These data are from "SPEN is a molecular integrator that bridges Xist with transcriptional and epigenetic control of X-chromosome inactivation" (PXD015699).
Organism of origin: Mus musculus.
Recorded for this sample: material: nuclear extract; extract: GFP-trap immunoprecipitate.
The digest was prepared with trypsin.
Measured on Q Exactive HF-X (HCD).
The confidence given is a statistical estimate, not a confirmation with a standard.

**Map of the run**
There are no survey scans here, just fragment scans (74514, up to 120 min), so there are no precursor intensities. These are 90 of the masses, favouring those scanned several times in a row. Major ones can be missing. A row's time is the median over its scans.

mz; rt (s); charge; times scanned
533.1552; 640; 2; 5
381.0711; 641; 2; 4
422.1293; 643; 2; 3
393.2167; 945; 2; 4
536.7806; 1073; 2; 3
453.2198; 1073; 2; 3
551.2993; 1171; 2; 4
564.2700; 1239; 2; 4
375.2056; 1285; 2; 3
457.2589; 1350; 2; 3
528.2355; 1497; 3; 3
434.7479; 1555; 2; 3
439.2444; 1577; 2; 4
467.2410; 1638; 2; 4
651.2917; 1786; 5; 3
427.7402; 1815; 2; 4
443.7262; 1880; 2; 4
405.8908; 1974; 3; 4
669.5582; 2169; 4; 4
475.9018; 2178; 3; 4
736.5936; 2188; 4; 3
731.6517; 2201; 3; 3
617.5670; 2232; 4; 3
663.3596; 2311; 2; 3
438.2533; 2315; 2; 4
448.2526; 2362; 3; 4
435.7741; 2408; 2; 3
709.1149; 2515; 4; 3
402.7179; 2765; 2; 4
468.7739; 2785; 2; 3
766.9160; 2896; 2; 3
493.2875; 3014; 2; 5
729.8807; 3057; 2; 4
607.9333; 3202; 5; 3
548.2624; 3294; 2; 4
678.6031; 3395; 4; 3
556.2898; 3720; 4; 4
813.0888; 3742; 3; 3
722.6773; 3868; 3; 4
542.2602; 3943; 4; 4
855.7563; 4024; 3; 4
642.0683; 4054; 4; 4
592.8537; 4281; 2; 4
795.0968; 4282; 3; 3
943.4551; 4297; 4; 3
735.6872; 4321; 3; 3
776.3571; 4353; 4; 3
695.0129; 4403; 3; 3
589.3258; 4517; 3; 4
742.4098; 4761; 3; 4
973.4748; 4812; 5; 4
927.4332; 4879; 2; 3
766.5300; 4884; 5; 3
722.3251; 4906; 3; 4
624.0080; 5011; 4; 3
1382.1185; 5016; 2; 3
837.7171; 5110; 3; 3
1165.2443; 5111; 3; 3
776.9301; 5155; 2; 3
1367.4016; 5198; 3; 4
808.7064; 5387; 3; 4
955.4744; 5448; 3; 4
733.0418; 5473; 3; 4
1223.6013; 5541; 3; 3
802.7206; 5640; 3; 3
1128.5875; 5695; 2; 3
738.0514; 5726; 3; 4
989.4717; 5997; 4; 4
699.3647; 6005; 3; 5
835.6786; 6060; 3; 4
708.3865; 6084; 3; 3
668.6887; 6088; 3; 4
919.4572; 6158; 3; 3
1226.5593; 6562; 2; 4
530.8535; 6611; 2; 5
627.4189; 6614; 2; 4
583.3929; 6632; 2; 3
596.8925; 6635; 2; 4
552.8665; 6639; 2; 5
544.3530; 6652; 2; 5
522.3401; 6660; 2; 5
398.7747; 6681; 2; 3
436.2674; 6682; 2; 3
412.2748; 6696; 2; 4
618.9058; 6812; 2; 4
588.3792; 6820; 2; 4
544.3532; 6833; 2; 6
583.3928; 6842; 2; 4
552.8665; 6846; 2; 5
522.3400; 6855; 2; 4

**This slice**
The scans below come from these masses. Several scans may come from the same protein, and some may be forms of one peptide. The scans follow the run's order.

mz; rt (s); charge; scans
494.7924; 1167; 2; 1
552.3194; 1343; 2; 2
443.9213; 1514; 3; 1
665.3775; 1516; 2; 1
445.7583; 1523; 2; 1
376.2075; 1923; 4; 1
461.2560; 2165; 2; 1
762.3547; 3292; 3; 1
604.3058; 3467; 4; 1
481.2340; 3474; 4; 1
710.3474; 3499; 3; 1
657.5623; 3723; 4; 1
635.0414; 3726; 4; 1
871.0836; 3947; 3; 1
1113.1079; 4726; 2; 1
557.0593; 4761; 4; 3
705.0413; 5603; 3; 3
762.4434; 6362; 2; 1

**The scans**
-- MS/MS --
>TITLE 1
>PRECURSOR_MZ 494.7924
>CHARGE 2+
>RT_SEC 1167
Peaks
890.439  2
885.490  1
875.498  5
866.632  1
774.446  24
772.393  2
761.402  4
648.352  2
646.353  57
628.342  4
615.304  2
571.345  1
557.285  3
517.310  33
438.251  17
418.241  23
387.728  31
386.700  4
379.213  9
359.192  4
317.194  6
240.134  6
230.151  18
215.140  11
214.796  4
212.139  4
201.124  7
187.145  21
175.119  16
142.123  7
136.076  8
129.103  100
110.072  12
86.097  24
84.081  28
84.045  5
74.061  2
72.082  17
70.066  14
Fragment assignments: 175.12 y1, 317.19 y3, 418.24 y4, 517.31 y5, 646.35 y6, 774.45 y7, 387.73 y7²⁺, 875.50 y8, 438.25 y8²⁺, 215.14 b2, 571.35 b5, 628.34 y6-H2O, 379.21 y7-NH3²⁺, 187.15 a2, 201.12 internal-VT, 212.14 internal-TK-H2O, 230.15 internal-TK, 359.19 internal-TKE, 72.08 immonium V, 74.06 immonium T, 84.05 immonium E-H2O, 84.08 immonium K-NH3, 86.10 immonium L/I
Assignment: LTKEVTAAR
How sure: 99%

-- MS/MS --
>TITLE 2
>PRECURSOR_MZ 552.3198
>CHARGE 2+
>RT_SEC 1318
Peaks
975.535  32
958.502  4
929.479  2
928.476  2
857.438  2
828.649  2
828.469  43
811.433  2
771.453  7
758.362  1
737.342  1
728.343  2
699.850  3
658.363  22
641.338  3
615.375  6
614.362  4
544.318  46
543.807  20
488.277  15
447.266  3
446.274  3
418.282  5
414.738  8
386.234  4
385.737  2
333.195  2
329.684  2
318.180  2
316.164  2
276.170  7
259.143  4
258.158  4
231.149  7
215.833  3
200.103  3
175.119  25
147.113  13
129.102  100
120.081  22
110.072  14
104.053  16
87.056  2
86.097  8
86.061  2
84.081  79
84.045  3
Fragment assignments: 175.12 y1, 447.27 y4, 544.32 y5, 658.36 y6, 329.68 y6²⁺, 771.45 y7, 386.23 y7²⁺, 828.47 y8, 414.74 y8²⁺, 975.54 y9, 488.28 y9²⁺, 276.17 b2, 333.20 b3, 446.27 b4, 641.34 y6-NH3, 811.43 y8-NH3, 958.50 y9-NH3, 258.16 b2-H2O, 259.14 b2-NH3, 316.16 b3-NH3, 418.28 a4, 543.81 prec-NH3²⁺, 318.18 internal-FGL, 84.08 immonium K-NH3, 86.10 immonium L/I, 87.06 immonium N, 120.08 immonium F
Assignment: KFGLNPSKGR
How sure: 99%

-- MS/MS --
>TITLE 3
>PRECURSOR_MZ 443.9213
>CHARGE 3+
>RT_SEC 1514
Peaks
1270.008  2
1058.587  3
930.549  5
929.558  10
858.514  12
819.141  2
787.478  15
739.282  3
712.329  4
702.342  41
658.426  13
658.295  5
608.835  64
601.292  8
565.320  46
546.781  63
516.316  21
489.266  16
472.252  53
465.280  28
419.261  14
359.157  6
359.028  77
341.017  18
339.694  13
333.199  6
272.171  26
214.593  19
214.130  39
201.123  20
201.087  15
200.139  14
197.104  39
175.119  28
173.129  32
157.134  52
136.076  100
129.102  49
Fragment assignments: 175.12 y1, 787.48 y6, 858.51 y7, 929.56 y8, 465.28 y8²⁺, 1058.59 y9, 565.32 y10²⁺, 608.84 y11²⁺, 201.12 b2, 173.13 a2, 359.16 internal-SAEA
Assignment: LSAEAAEKLKNR
How sure: 99%

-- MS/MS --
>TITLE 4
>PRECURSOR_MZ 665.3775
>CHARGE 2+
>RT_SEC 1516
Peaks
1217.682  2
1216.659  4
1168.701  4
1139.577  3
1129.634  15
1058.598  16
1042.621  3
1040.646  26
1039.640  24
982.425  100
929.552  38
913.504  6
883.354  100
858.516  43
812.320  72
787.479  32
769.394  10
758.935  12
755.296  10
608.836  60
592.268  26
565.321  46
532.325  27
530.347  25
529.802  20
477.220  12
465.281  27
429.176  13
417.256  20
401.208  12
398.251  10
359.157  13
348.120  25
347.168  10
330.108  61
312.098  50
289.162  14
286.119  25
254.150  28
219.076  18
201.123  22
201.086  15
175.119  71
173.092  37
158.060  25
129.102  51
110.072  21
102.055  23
The same neutral mass as scan 3, at another charge and at about the same time. Recurring here: scan 3's y1, y6, y7, y8, y8²⁺, y9, y10²⁺ and y11²⁺.
Fragment assignments: 175.12 y1, 289.16 y2, 417.26 y3, 787.48 y6, 858.52 y7, 929.55 y8, 465.28 y8²⁺, 1058.60 y9, 529.80 y9²⁺, 1129.63 y10, 565.32 y10²⁺, 1216.66 y11, 608.84 y11²⁺, 201.12 b2, 401.21 b4, 913.50 b9, 254.15 b3-H2O, 359.16 internal-SAEA, 102.06 immonium E
Assignment: LSAEAAEKLKNR
How sure: 99%
Likely also present: RLGANQENQQPNHQPPGKKPFLR (4+), giving 398.25 b4, 532.33 y4, 769.39 b7, 1039.64 y9

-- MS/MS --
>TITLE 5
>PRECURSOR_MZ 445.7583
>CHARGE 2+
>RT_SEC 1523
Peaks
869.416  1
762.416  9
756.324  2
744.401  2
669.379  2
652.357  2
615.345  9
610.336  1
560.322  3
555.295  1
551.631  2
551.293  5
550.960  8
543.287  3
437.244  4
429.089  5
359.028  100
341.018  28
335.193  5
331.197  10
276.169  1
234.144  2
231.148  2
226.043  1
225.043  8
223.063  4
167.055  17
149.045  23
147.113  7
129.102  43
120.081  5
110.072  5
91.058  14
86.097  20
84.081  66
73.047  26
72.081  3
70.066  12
Compared with scan 2, the neutral mass is about 213.12 Da lighter. Recurring here: scan 2's b2. Shifted by that mass: scan 2's y4 to 234.14 (y2 here), y5 to 331.20 (y3 here), y8 to 615.35 (y6 here), y9 to 762.42 (y7 here).
Fragment assignments: 147.11 y1, 234.14 y2, 331.20 y3, 615.35 y6, 762.42 y7, 276.17 b2, 560.32 b5, 744.40 b7, 129.10 y1-H2O, 543.29 b5-NH3, 437.24 prec-NH3²⁺, 70.07 immonium P, 84.08 immonium K-NH3, 86.10 immonium L/I, 120.08 immonium F
Assignment: KFGLNPSK
How sure: 99%

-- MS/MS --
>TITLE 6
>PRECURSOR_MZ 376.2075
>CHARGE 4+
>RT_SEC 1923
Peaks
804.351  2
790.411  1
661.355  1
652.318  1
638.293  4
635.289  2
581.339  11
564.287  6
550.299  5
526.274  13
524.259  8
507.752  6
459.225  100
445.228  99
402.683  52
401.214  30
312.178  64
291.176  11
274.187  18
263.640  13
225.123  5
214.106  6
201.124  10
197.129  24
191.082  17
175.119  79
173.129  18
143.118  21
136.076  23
Fragment assignments: 175.12 y1, 274.19 y2, 402.68 b7²⁺, 459.23 b8²⁺, 507.75 b9²⁺, 173.13 internal-SI-CO, 201.12 internal-SI
Assignment: DSDRRSSIPITVR
How sure: 99%

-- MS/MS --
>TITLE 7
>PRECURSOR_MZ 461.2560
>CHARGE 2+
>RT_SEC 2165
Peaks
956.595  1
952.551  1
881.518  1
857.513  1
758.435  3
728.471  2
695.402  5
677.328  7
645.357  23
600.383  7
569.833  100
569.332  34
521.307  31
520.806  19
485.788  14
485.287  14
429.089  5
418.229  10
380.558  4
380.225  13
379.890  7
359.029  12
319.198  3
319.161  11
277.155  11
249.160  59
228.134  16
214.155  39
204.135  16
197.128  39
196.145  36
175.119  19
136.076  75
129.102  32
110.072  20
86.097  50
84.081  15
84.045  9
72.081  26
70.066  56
Fragment assignments: 204.14 y2, 319.16 y3, 418.23 y4, 645.36 y6, 758.44 y7, 277.16 b2, 129.10 y1-H2O, 249.16 a2, 72.08 immonium V, 84.05 immonium Q-NH3, 84.08 immonium K-NH3, 86.10 immonium L/I, 136.08 immonium Y
Assignment: YIVQVDGK
How sure: 99%

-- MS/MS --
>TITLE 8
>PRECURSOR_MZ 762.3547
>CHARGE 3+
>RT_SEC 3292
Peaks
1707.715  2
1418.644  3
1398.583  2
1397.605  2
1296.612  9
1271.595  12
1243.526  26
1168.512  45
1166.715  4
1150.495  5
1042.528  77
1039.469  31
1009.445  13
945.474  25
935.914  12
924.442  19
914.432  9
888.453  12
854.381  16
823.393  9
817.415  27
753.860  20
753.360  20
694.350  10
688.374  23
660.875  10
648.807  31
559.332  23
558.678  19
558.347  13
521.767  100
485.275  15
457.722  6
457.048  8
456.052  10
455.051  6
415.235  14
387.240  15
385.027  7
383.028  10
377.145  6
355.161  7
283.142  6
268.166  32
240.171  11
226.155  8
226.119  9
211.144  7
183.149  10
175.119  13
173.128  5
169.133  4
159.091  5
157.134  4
Fragment assignments: 559.33 y5, 688.37 y6, 817.42 y7, 888.45 y8, 945.47 y9, 1042.53 y10, 521.77 y10²⁺, 1271.60 y13, 753.36 y15²⁺, 854.38 y17²⁺, 935.91 y18²⁺, 1009.45 y19²⁺, 268.17 b3, 415.24 b4, 1243.53 b12, 1397.61 b14, 240.17 a3, 387.24 a4, 226.12 internal-PGA, 355.16 internal-PGAE, 377.15 internal-FGGD, 753.86 y15²⁺ 13C
Assignment: PGIFYSDSFGGDPGAEEGQARK
How sure: 99%

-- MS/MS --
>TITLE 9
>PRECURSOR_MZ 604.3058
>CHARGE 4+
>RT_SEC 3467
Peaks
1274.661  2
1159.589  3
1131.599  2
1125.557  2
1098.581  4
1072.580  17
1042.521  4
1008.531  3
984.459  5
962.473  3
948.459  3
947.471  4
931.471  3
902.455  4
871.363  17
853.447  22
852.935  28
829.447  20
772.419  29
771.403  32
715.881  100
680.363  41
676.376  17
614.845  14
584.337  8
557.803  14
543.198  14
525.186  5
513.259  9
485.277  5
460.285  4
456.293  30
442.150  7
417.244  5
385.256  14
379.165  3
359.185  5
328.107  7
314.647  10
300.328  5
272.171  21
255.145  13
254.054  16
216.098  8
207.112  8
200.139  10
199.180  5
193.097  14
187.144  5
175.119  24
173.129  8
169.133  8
Fragment assignments: 175.12 y1, 272.17 y2, 385.26 y3, 456.29 y4, 676.38 y6, 1072.58 y10, 614.85 y11²⁺, 680.36 y12²⁺, 715.88 y13²⁺, 772.42 y14²⁺, 829.45 y15²⁺, 328.11 b3, 442.15 b4, 543.20 b5, 379.17 b7²⁺, 984.46 b9, 255.15 y2-NH3, 525.19 b5-H2O, 216.10 internal-NT, 359.19 internal-AMR
Assignment: SCHNTLTNIAMRPGLEGYALPR
How sure: 99%

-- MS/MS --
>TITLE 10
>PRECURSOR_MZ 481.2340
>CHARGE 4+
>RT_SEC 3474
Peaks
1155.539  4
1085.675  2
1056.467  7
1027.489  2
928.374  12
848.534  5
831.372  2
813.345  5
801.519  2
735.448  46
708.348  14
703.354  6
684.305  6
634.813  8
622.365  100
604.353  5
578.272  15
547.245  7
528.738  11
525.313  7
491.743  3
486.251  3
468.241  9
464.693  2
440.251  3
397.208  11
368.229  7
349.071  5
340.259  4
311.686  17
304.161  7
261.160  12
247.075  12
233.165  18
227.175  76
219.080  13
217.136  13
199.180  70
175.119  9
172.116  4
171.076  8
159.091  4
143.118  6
Fragment assignments: 175.12 y1, 304.16 y2, 547.25 y4, 684.31 y5, 813.35 y6, 928.37 y7, 464.69 y7²⁺, 1056.47 y8, 528.74 y8²⁺, 1155.54 y9, 578.27 y9²⁺, 634.81 y10²⁺, 708.35 y11²⁺
Assignment: FDMIFIVKDEHNEER
How sure: 99%

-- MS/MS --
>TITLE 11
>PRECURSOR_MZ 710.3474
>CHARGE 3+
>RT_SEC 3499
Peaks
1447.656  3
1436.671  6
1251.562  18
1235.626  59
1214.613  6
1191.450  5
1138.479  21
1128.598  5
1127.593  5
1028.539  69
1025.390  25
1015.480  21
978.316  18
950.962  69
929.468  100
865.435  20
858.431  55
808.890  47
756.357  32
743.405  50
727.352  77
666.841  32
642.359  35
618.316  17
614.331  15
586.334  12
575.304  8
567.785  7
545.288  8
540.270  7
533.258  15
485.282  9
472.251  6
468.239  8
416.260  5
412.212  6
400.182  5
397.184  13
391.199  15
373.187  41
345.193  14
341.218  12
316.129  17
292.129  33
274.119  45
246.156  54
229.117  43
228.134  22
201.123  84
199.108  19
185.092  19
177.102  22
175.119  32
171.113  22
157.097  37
Fragment assignments: 175.12 y1, 727.35 y11²⁺, 808.89 y12²⁺, 865.44 y13²⁺, 950.96 y15²⁺, 1015.48 y16²⁺, 229.12 b2, 400.18 b4, 345.19 y5-H2O²⁺, 1436.67 y11-NH3, 756.36 b7-NH3, 201.12 a2
Assignment: VEGNLYPEYLEDRQTFR
How sure: 90%
Likely also present: GFSVVADTPELQR (2+), giving 292.13 b3, 391.20 b4, 416.26 y3, 642.36 y5, 743.41 y6, 858.43 y7, 929.47 y8, 1028.54 y9

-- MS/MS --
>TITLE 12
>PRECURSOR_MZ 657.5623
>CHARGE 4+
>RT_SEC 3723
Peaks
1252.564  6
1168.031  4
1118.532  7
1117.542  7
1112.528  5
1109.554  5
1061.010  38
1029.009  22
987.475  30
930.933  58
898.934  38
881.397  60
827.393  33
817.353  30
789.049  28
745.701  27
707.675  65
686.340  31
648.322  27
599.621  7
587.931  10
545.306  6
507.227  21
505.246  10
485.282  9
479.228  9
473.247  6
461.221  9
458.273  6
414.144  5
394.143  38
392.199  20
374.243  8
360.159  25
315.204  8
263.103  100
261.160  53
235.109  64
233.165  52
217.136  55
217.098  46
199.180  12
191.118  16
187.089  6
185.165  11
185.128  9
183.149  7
Against scan 10, this peptide measures about 705.31 Da heavier. Shifted by that mass, divided by the ion's charge: that scan's y4 to 1252.56 (y10 here), y7²⁺ to 817.35 (y13²⁺ here), y8²⁺ to 881.40 (y14²⁺ here), y9²⁺ to 930.93 (y15²⁺ here), y10²⁺ to 987.48 (y16²⁺ here).
Fragment assignments: 505.25 y8²⁺, 1252.56 y10, 817.35 y13²⁺, 881.40 y14²⁺, 587.93 y14³⁺, 930.93 y15²⁺, 987.48 y16²⁺, 1061.01 y17²⁺, 707.68 y17³⁺, 1117.54 y18²⁺, 789.05 y19³⁺, 827.39 y20³⁺, 263.10 b2, 394.14 b3, 507.23 b4, 473.25 y8-CH4SO²⁺, 898.93 y15-CH4SO²⁺, 1029.01 y17-CH4SO²⁺, 235.11 a2, 185.13 internal-LA, 233.17 internal-IF-CO, 261.16 internal-IF, 360.16 internal-DMI, 374.24 internal-IFI, 392.20 internal-MIF
Assignment: FDMIFIVKDEHNEERDMM[+15.9949]LAK
How sure: 60%
Competing matches: FDMIFIVKDEHNEERDM[+15.9949]MLAK (prob. 40%)

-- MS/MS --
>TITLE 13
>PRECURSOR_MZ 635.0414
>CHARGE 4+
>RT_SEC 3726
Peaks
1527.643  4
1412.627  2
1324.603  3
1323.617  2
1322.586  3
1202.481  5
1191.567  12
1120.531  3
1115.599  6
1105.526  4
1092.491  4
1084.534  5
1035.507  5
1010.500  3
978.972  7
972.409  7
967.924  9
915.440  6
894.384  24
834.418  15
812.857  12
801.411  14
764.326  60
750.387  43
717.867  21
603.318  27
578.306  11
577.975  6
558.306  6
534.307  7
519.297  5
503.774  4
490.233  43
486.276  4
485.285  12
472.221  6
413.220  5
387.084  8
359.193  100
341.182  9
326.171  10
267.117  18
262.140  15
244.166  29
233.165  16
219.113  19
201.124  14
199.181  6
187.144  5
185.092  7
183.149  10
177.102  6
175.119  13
Fragment assignments: 262.14 y2, 359.19 y3, 490.23 y4, 603.32 y5, 750.39 y6, 1010.50 y8, 1202.48 b11, 1412.63 b13, 1527.64 b14, 764.33 b14²⁺, 812.86 b15²⁺, 894.38 b16²⁺, 967.92 b17²⁺, 341.18 y3-H2O, 472.22 y4-H2O, 326.17 internal-PLD
Assignment: CNM[+15.9949]D[-18.0106]QAGRPKCPLDPYFIMPDK
How sure: 30%

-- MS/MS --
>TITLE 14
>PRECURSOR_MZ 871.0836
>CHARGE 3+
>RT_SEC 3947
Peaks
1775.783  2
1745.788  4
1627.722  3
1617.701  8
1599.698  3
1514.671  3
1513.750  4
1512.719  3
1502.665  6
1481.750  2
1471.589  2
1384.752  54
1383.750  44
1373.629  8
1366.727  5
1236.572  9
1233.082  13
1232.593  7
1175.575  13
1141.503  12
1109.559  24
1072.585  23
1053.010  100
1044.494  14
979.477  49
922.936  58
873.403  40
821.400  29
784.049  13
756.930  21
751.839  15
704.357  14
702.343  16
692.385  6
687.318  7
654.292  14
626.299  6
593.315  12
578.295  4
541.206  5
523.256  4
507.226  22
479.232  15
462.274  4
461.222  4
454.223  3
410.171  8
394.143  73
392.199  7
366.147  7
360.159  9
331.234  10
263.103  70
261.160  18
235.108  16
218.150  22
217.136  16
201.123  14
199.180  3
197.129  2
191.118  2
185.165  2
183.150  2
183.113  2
Compared with scan 10, the neutral mass is about 689.32 Da heavier. Moved by the same mass: scan 10's y4 to 1236.57 (y10 here), y5 to 1373.63 (y11 here), y6 to 1502.67 (y12 here), y7 to 1617.70 (y13 here), y8 to 1745.79 (y14 here).
Fragment assignments: 218.15 y2, 331.23 y3, 462.27 y4, 593.32 y5, 1236.57 y10, 1373.63 y11, 687.32 y11²⁺, 1502.67 y12, 751.84 y12²⁺, 1617.70 y13, 1745.79 y14, 873.40 y14²⁺, 922.94 y15²⁺, 979.48 y16²⁺, 1053.01 y17²⁺, 1232.59 y20²⁺, 263.10 b2, 394.14 b3, 507.23 b4, 654.29 b5, 1109.56 b9, 201.12 y2-NH3, 1599.70 y13-H2O, 1044.49 y17-NH3²⁺, 235.11 a2, 366.15 a3, 479.23 a4, 626.30 a5, 261.16 internal-IF, 360.16 internal-DMI, 392.20 internal-MIF
Assignment: FDMIFIVKDEHNEERDMMLAK
How sure: 99%

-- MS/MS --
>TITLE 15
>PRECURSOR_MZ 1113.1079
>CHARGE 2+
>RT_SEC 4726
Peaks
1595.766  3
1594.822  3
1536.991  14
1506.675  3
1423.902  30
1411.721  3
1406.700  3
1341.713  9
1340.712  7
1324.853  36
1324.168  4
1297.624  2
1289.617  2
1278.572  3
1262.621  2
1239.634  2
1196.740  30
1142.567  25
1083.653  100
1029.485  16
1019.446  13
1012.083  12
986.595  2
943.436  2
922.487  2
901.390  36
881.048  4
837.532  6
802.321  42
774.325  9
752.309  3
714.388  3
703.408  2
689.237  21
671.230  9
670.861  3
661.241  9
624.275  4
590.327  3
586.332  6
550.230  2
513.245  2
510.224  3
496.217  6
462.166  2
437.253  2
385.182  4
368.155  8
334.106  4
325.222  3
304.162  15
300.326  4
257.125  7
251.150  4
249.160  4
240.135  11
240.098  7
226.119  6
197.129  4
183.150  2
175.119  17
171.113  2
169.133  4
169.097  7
Fragment assignments: 175.12 y1, 590.33 y6, 703.41 y7, 986.60 y10, 1083.65 y11, 1196.74 y12, 1324.85 y13, 1423.90 y14, 1536.99 y15, 837.53 y16²⁺, 881.05 y17²⁺, 1012.08 y19²⁺, 334.11 b3, 689.24 b6, 802.32 b7, 901.39 b8, 1029.49 b9, 1142.57 b10, 1239.63 b11, 671.23 b6-H2O, 661.24 a6, 774.33 a7, 171.11 internal-GI, 251.15 internal-HL, 437.25 internal-SHLV
Assignment: SDMMSHLVKIPGIIISASAVR
How sure: 99%

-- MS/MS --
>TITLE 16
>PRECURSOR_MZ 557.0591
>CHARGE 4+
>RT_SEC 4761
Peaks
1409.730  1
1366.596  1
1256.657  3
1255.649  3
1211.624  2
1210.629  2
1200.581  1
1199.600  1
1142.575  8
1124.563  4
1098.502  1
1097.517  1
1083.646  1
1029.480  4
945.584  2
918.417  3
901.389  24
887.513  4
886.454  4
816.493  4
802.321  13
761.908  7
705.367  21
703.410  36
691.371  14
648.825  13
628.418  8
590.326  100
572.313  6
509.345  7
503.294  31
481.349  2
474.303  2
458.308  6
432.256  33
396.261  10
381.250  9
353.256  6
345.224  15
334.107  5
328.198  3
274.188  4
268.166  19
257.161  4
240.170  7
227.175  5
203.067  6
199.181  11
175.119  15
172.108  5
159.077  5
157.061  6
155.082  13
Same neutral mass as scan 15, at another charge. Shared peaks include scan 15's b7, b8, b9, b10, y1, y6, y7 and y11.
Fragment assignments: 175.12 y1, 274.19 y2, 345.22 y3, 432.26 y4, 503.29 y5, 590.33 y6, 703.41 y7, 816.49 y8, 1083.65 y11, 203.07 b2, 334.11 b3, 802.32 b7, 901.39 b8, 1029.48 b9, 1142.58 b10, 648.83 b12²⁺, 1409.73 b13, 705.37 b13²⁺, 761.91 b14²⁺, 257.16 y2-NH3, 328.20 y3-NH3, 572.31 y6-H2O, 1124.56 b10-H2O, 155.08 internal-PG, 159.08 internal-SA, 199.18 internal-II-CO, 227.18 internal-II, 268.17 internal-IPG, 381.25 internal-IPGI, 396.26 internal-KIPG
Assignment: SDMMSHLVKIPGIIISASAVR
How sure: 99%

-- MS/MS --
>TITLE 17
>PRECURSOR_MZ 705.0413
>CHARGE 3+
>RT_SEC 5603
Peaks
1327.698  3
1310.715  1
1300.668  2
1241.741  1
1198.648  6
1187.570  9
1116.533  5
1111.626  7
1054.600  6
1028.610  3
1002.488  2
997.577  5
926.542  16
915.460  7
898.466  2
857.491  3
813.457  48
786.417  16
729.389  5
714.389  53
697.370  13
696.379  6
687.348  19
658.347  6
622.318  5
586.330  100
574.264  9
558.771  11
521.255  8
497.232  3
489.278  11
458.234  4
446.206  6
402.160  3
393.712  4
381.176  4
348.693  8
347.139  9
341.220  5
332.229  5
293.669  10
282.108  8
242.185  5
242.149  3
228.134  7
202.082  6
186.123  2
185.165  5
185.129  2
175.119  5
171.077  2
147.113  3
Fragment assignments: no assignments
Assignment: no peptide assigned

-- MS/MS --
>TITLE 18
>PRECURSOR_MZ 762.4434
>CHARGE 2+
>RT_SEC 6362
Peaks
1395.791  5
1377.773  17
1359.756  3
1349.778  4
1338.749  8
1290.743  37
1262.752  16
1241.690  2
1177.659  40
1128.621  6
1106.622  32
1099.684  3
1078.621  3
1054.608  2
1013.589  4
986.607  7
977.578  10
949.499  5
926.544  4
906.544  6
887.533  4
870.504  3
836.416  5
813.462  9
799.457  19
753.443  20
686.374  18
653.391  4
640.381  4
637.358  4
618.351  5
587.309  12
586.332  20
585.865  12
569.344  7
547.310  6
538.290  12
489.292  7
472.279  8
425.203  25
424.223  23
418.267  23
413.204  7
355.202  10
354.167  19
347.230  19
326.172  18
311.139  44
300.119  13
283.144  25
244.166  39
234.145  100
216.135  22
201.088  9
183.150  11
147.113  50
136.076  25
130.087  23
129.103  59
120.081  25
Fragment assignments: 147.11 y1, 234.15 y2, 347.23 y3, 418.27 y4, 547.31 y5, 618.35 y6, 887.53 y8, 986.61 y9, 1099.68 y10, 585.87 y11²⁺, 354.17 b3, 425.20 b4, 538.29 b5, 637.36 b6, 906.54 b8, 977.58 b9, 489.29 b9²⁺, 1106.62 b10, 1177.66 b11, 1290.74 b12, 1377.77 b13, 129.10 y1-H2O, 130.09 y1-NH3, 216.14 y2-H2O, 870.50 y8-NH3, 1359.76 b13-H2O, 326.17 a3, 1078.62 a10, 1262.75 a12, 1349.78 a13, 753.44 prec-H2O²⁺, 201.09 internal-EA
Assignment: [-17.0265]-QLEAIVRIAEALSK
How sure: 99%

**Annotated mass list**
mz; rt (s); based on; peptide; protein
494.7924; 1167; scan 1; LTKEVTAAR; Prpf19
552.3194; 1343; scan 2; KFGLNPSKGR; Mcm5
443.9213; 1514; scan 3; LSAEAAEKLKNR; Mcm5
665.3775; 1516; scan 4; LSAEAAEKLKNR; Mcm5
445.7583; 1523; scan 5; KFGLNPSK; Mcm5
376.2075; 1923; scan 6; DSDRRSSIPITVR; Mcm5
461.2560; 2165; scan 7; YIVQVDGK; Mtch1
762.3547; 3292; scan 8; PGIFYSDSFGGDPGAEEGQARK; Mcm5
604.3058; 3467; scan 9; SCHNTLTNIAMRPGLEGYALPR; Mcm5
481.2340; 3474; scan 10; FDMIFIVKDEHNEER; Mcm5
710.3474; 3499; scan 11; VEGNLYPEYLEDRQTFR; Tp53
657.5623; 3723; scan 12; FDMIFIVKDEHNEERDMM[+15.9949]LAK (site uncertain); Mcm5
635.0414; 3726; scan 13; CNM[+15.9949]D[-18.0106]QAGRPKCPLDPYFIMPDK (only a guess); Mcm5, if the peptide is right
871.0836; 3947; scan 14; FDMIFIVKDEHNEERDMMLAK; Mcm5
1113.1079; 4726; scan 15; SDMMSHLVKIPGIIISASAVR; Mcm5
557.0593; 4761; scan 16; SDMMSHLVKIPGIIISASAVR; Mcm5
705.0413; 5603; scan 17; no label; -
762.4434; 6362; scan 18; [-17.0265]-QLEAIVRIAEALSK; Mcm5

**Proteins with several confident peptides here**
- Scans 2, 3, 4, 5, 6, 8, 9, 10, 12, 14, 15, 16 and 18: 10 peptides of DNA replication licensing factor MCM5 (Mcm5, P49718). These scans cover residues 7-28, 142-162, 174-195, 273-282, 514-534, 574-585 and 599-625 of its 734 residues. Scan 13 may belong here too.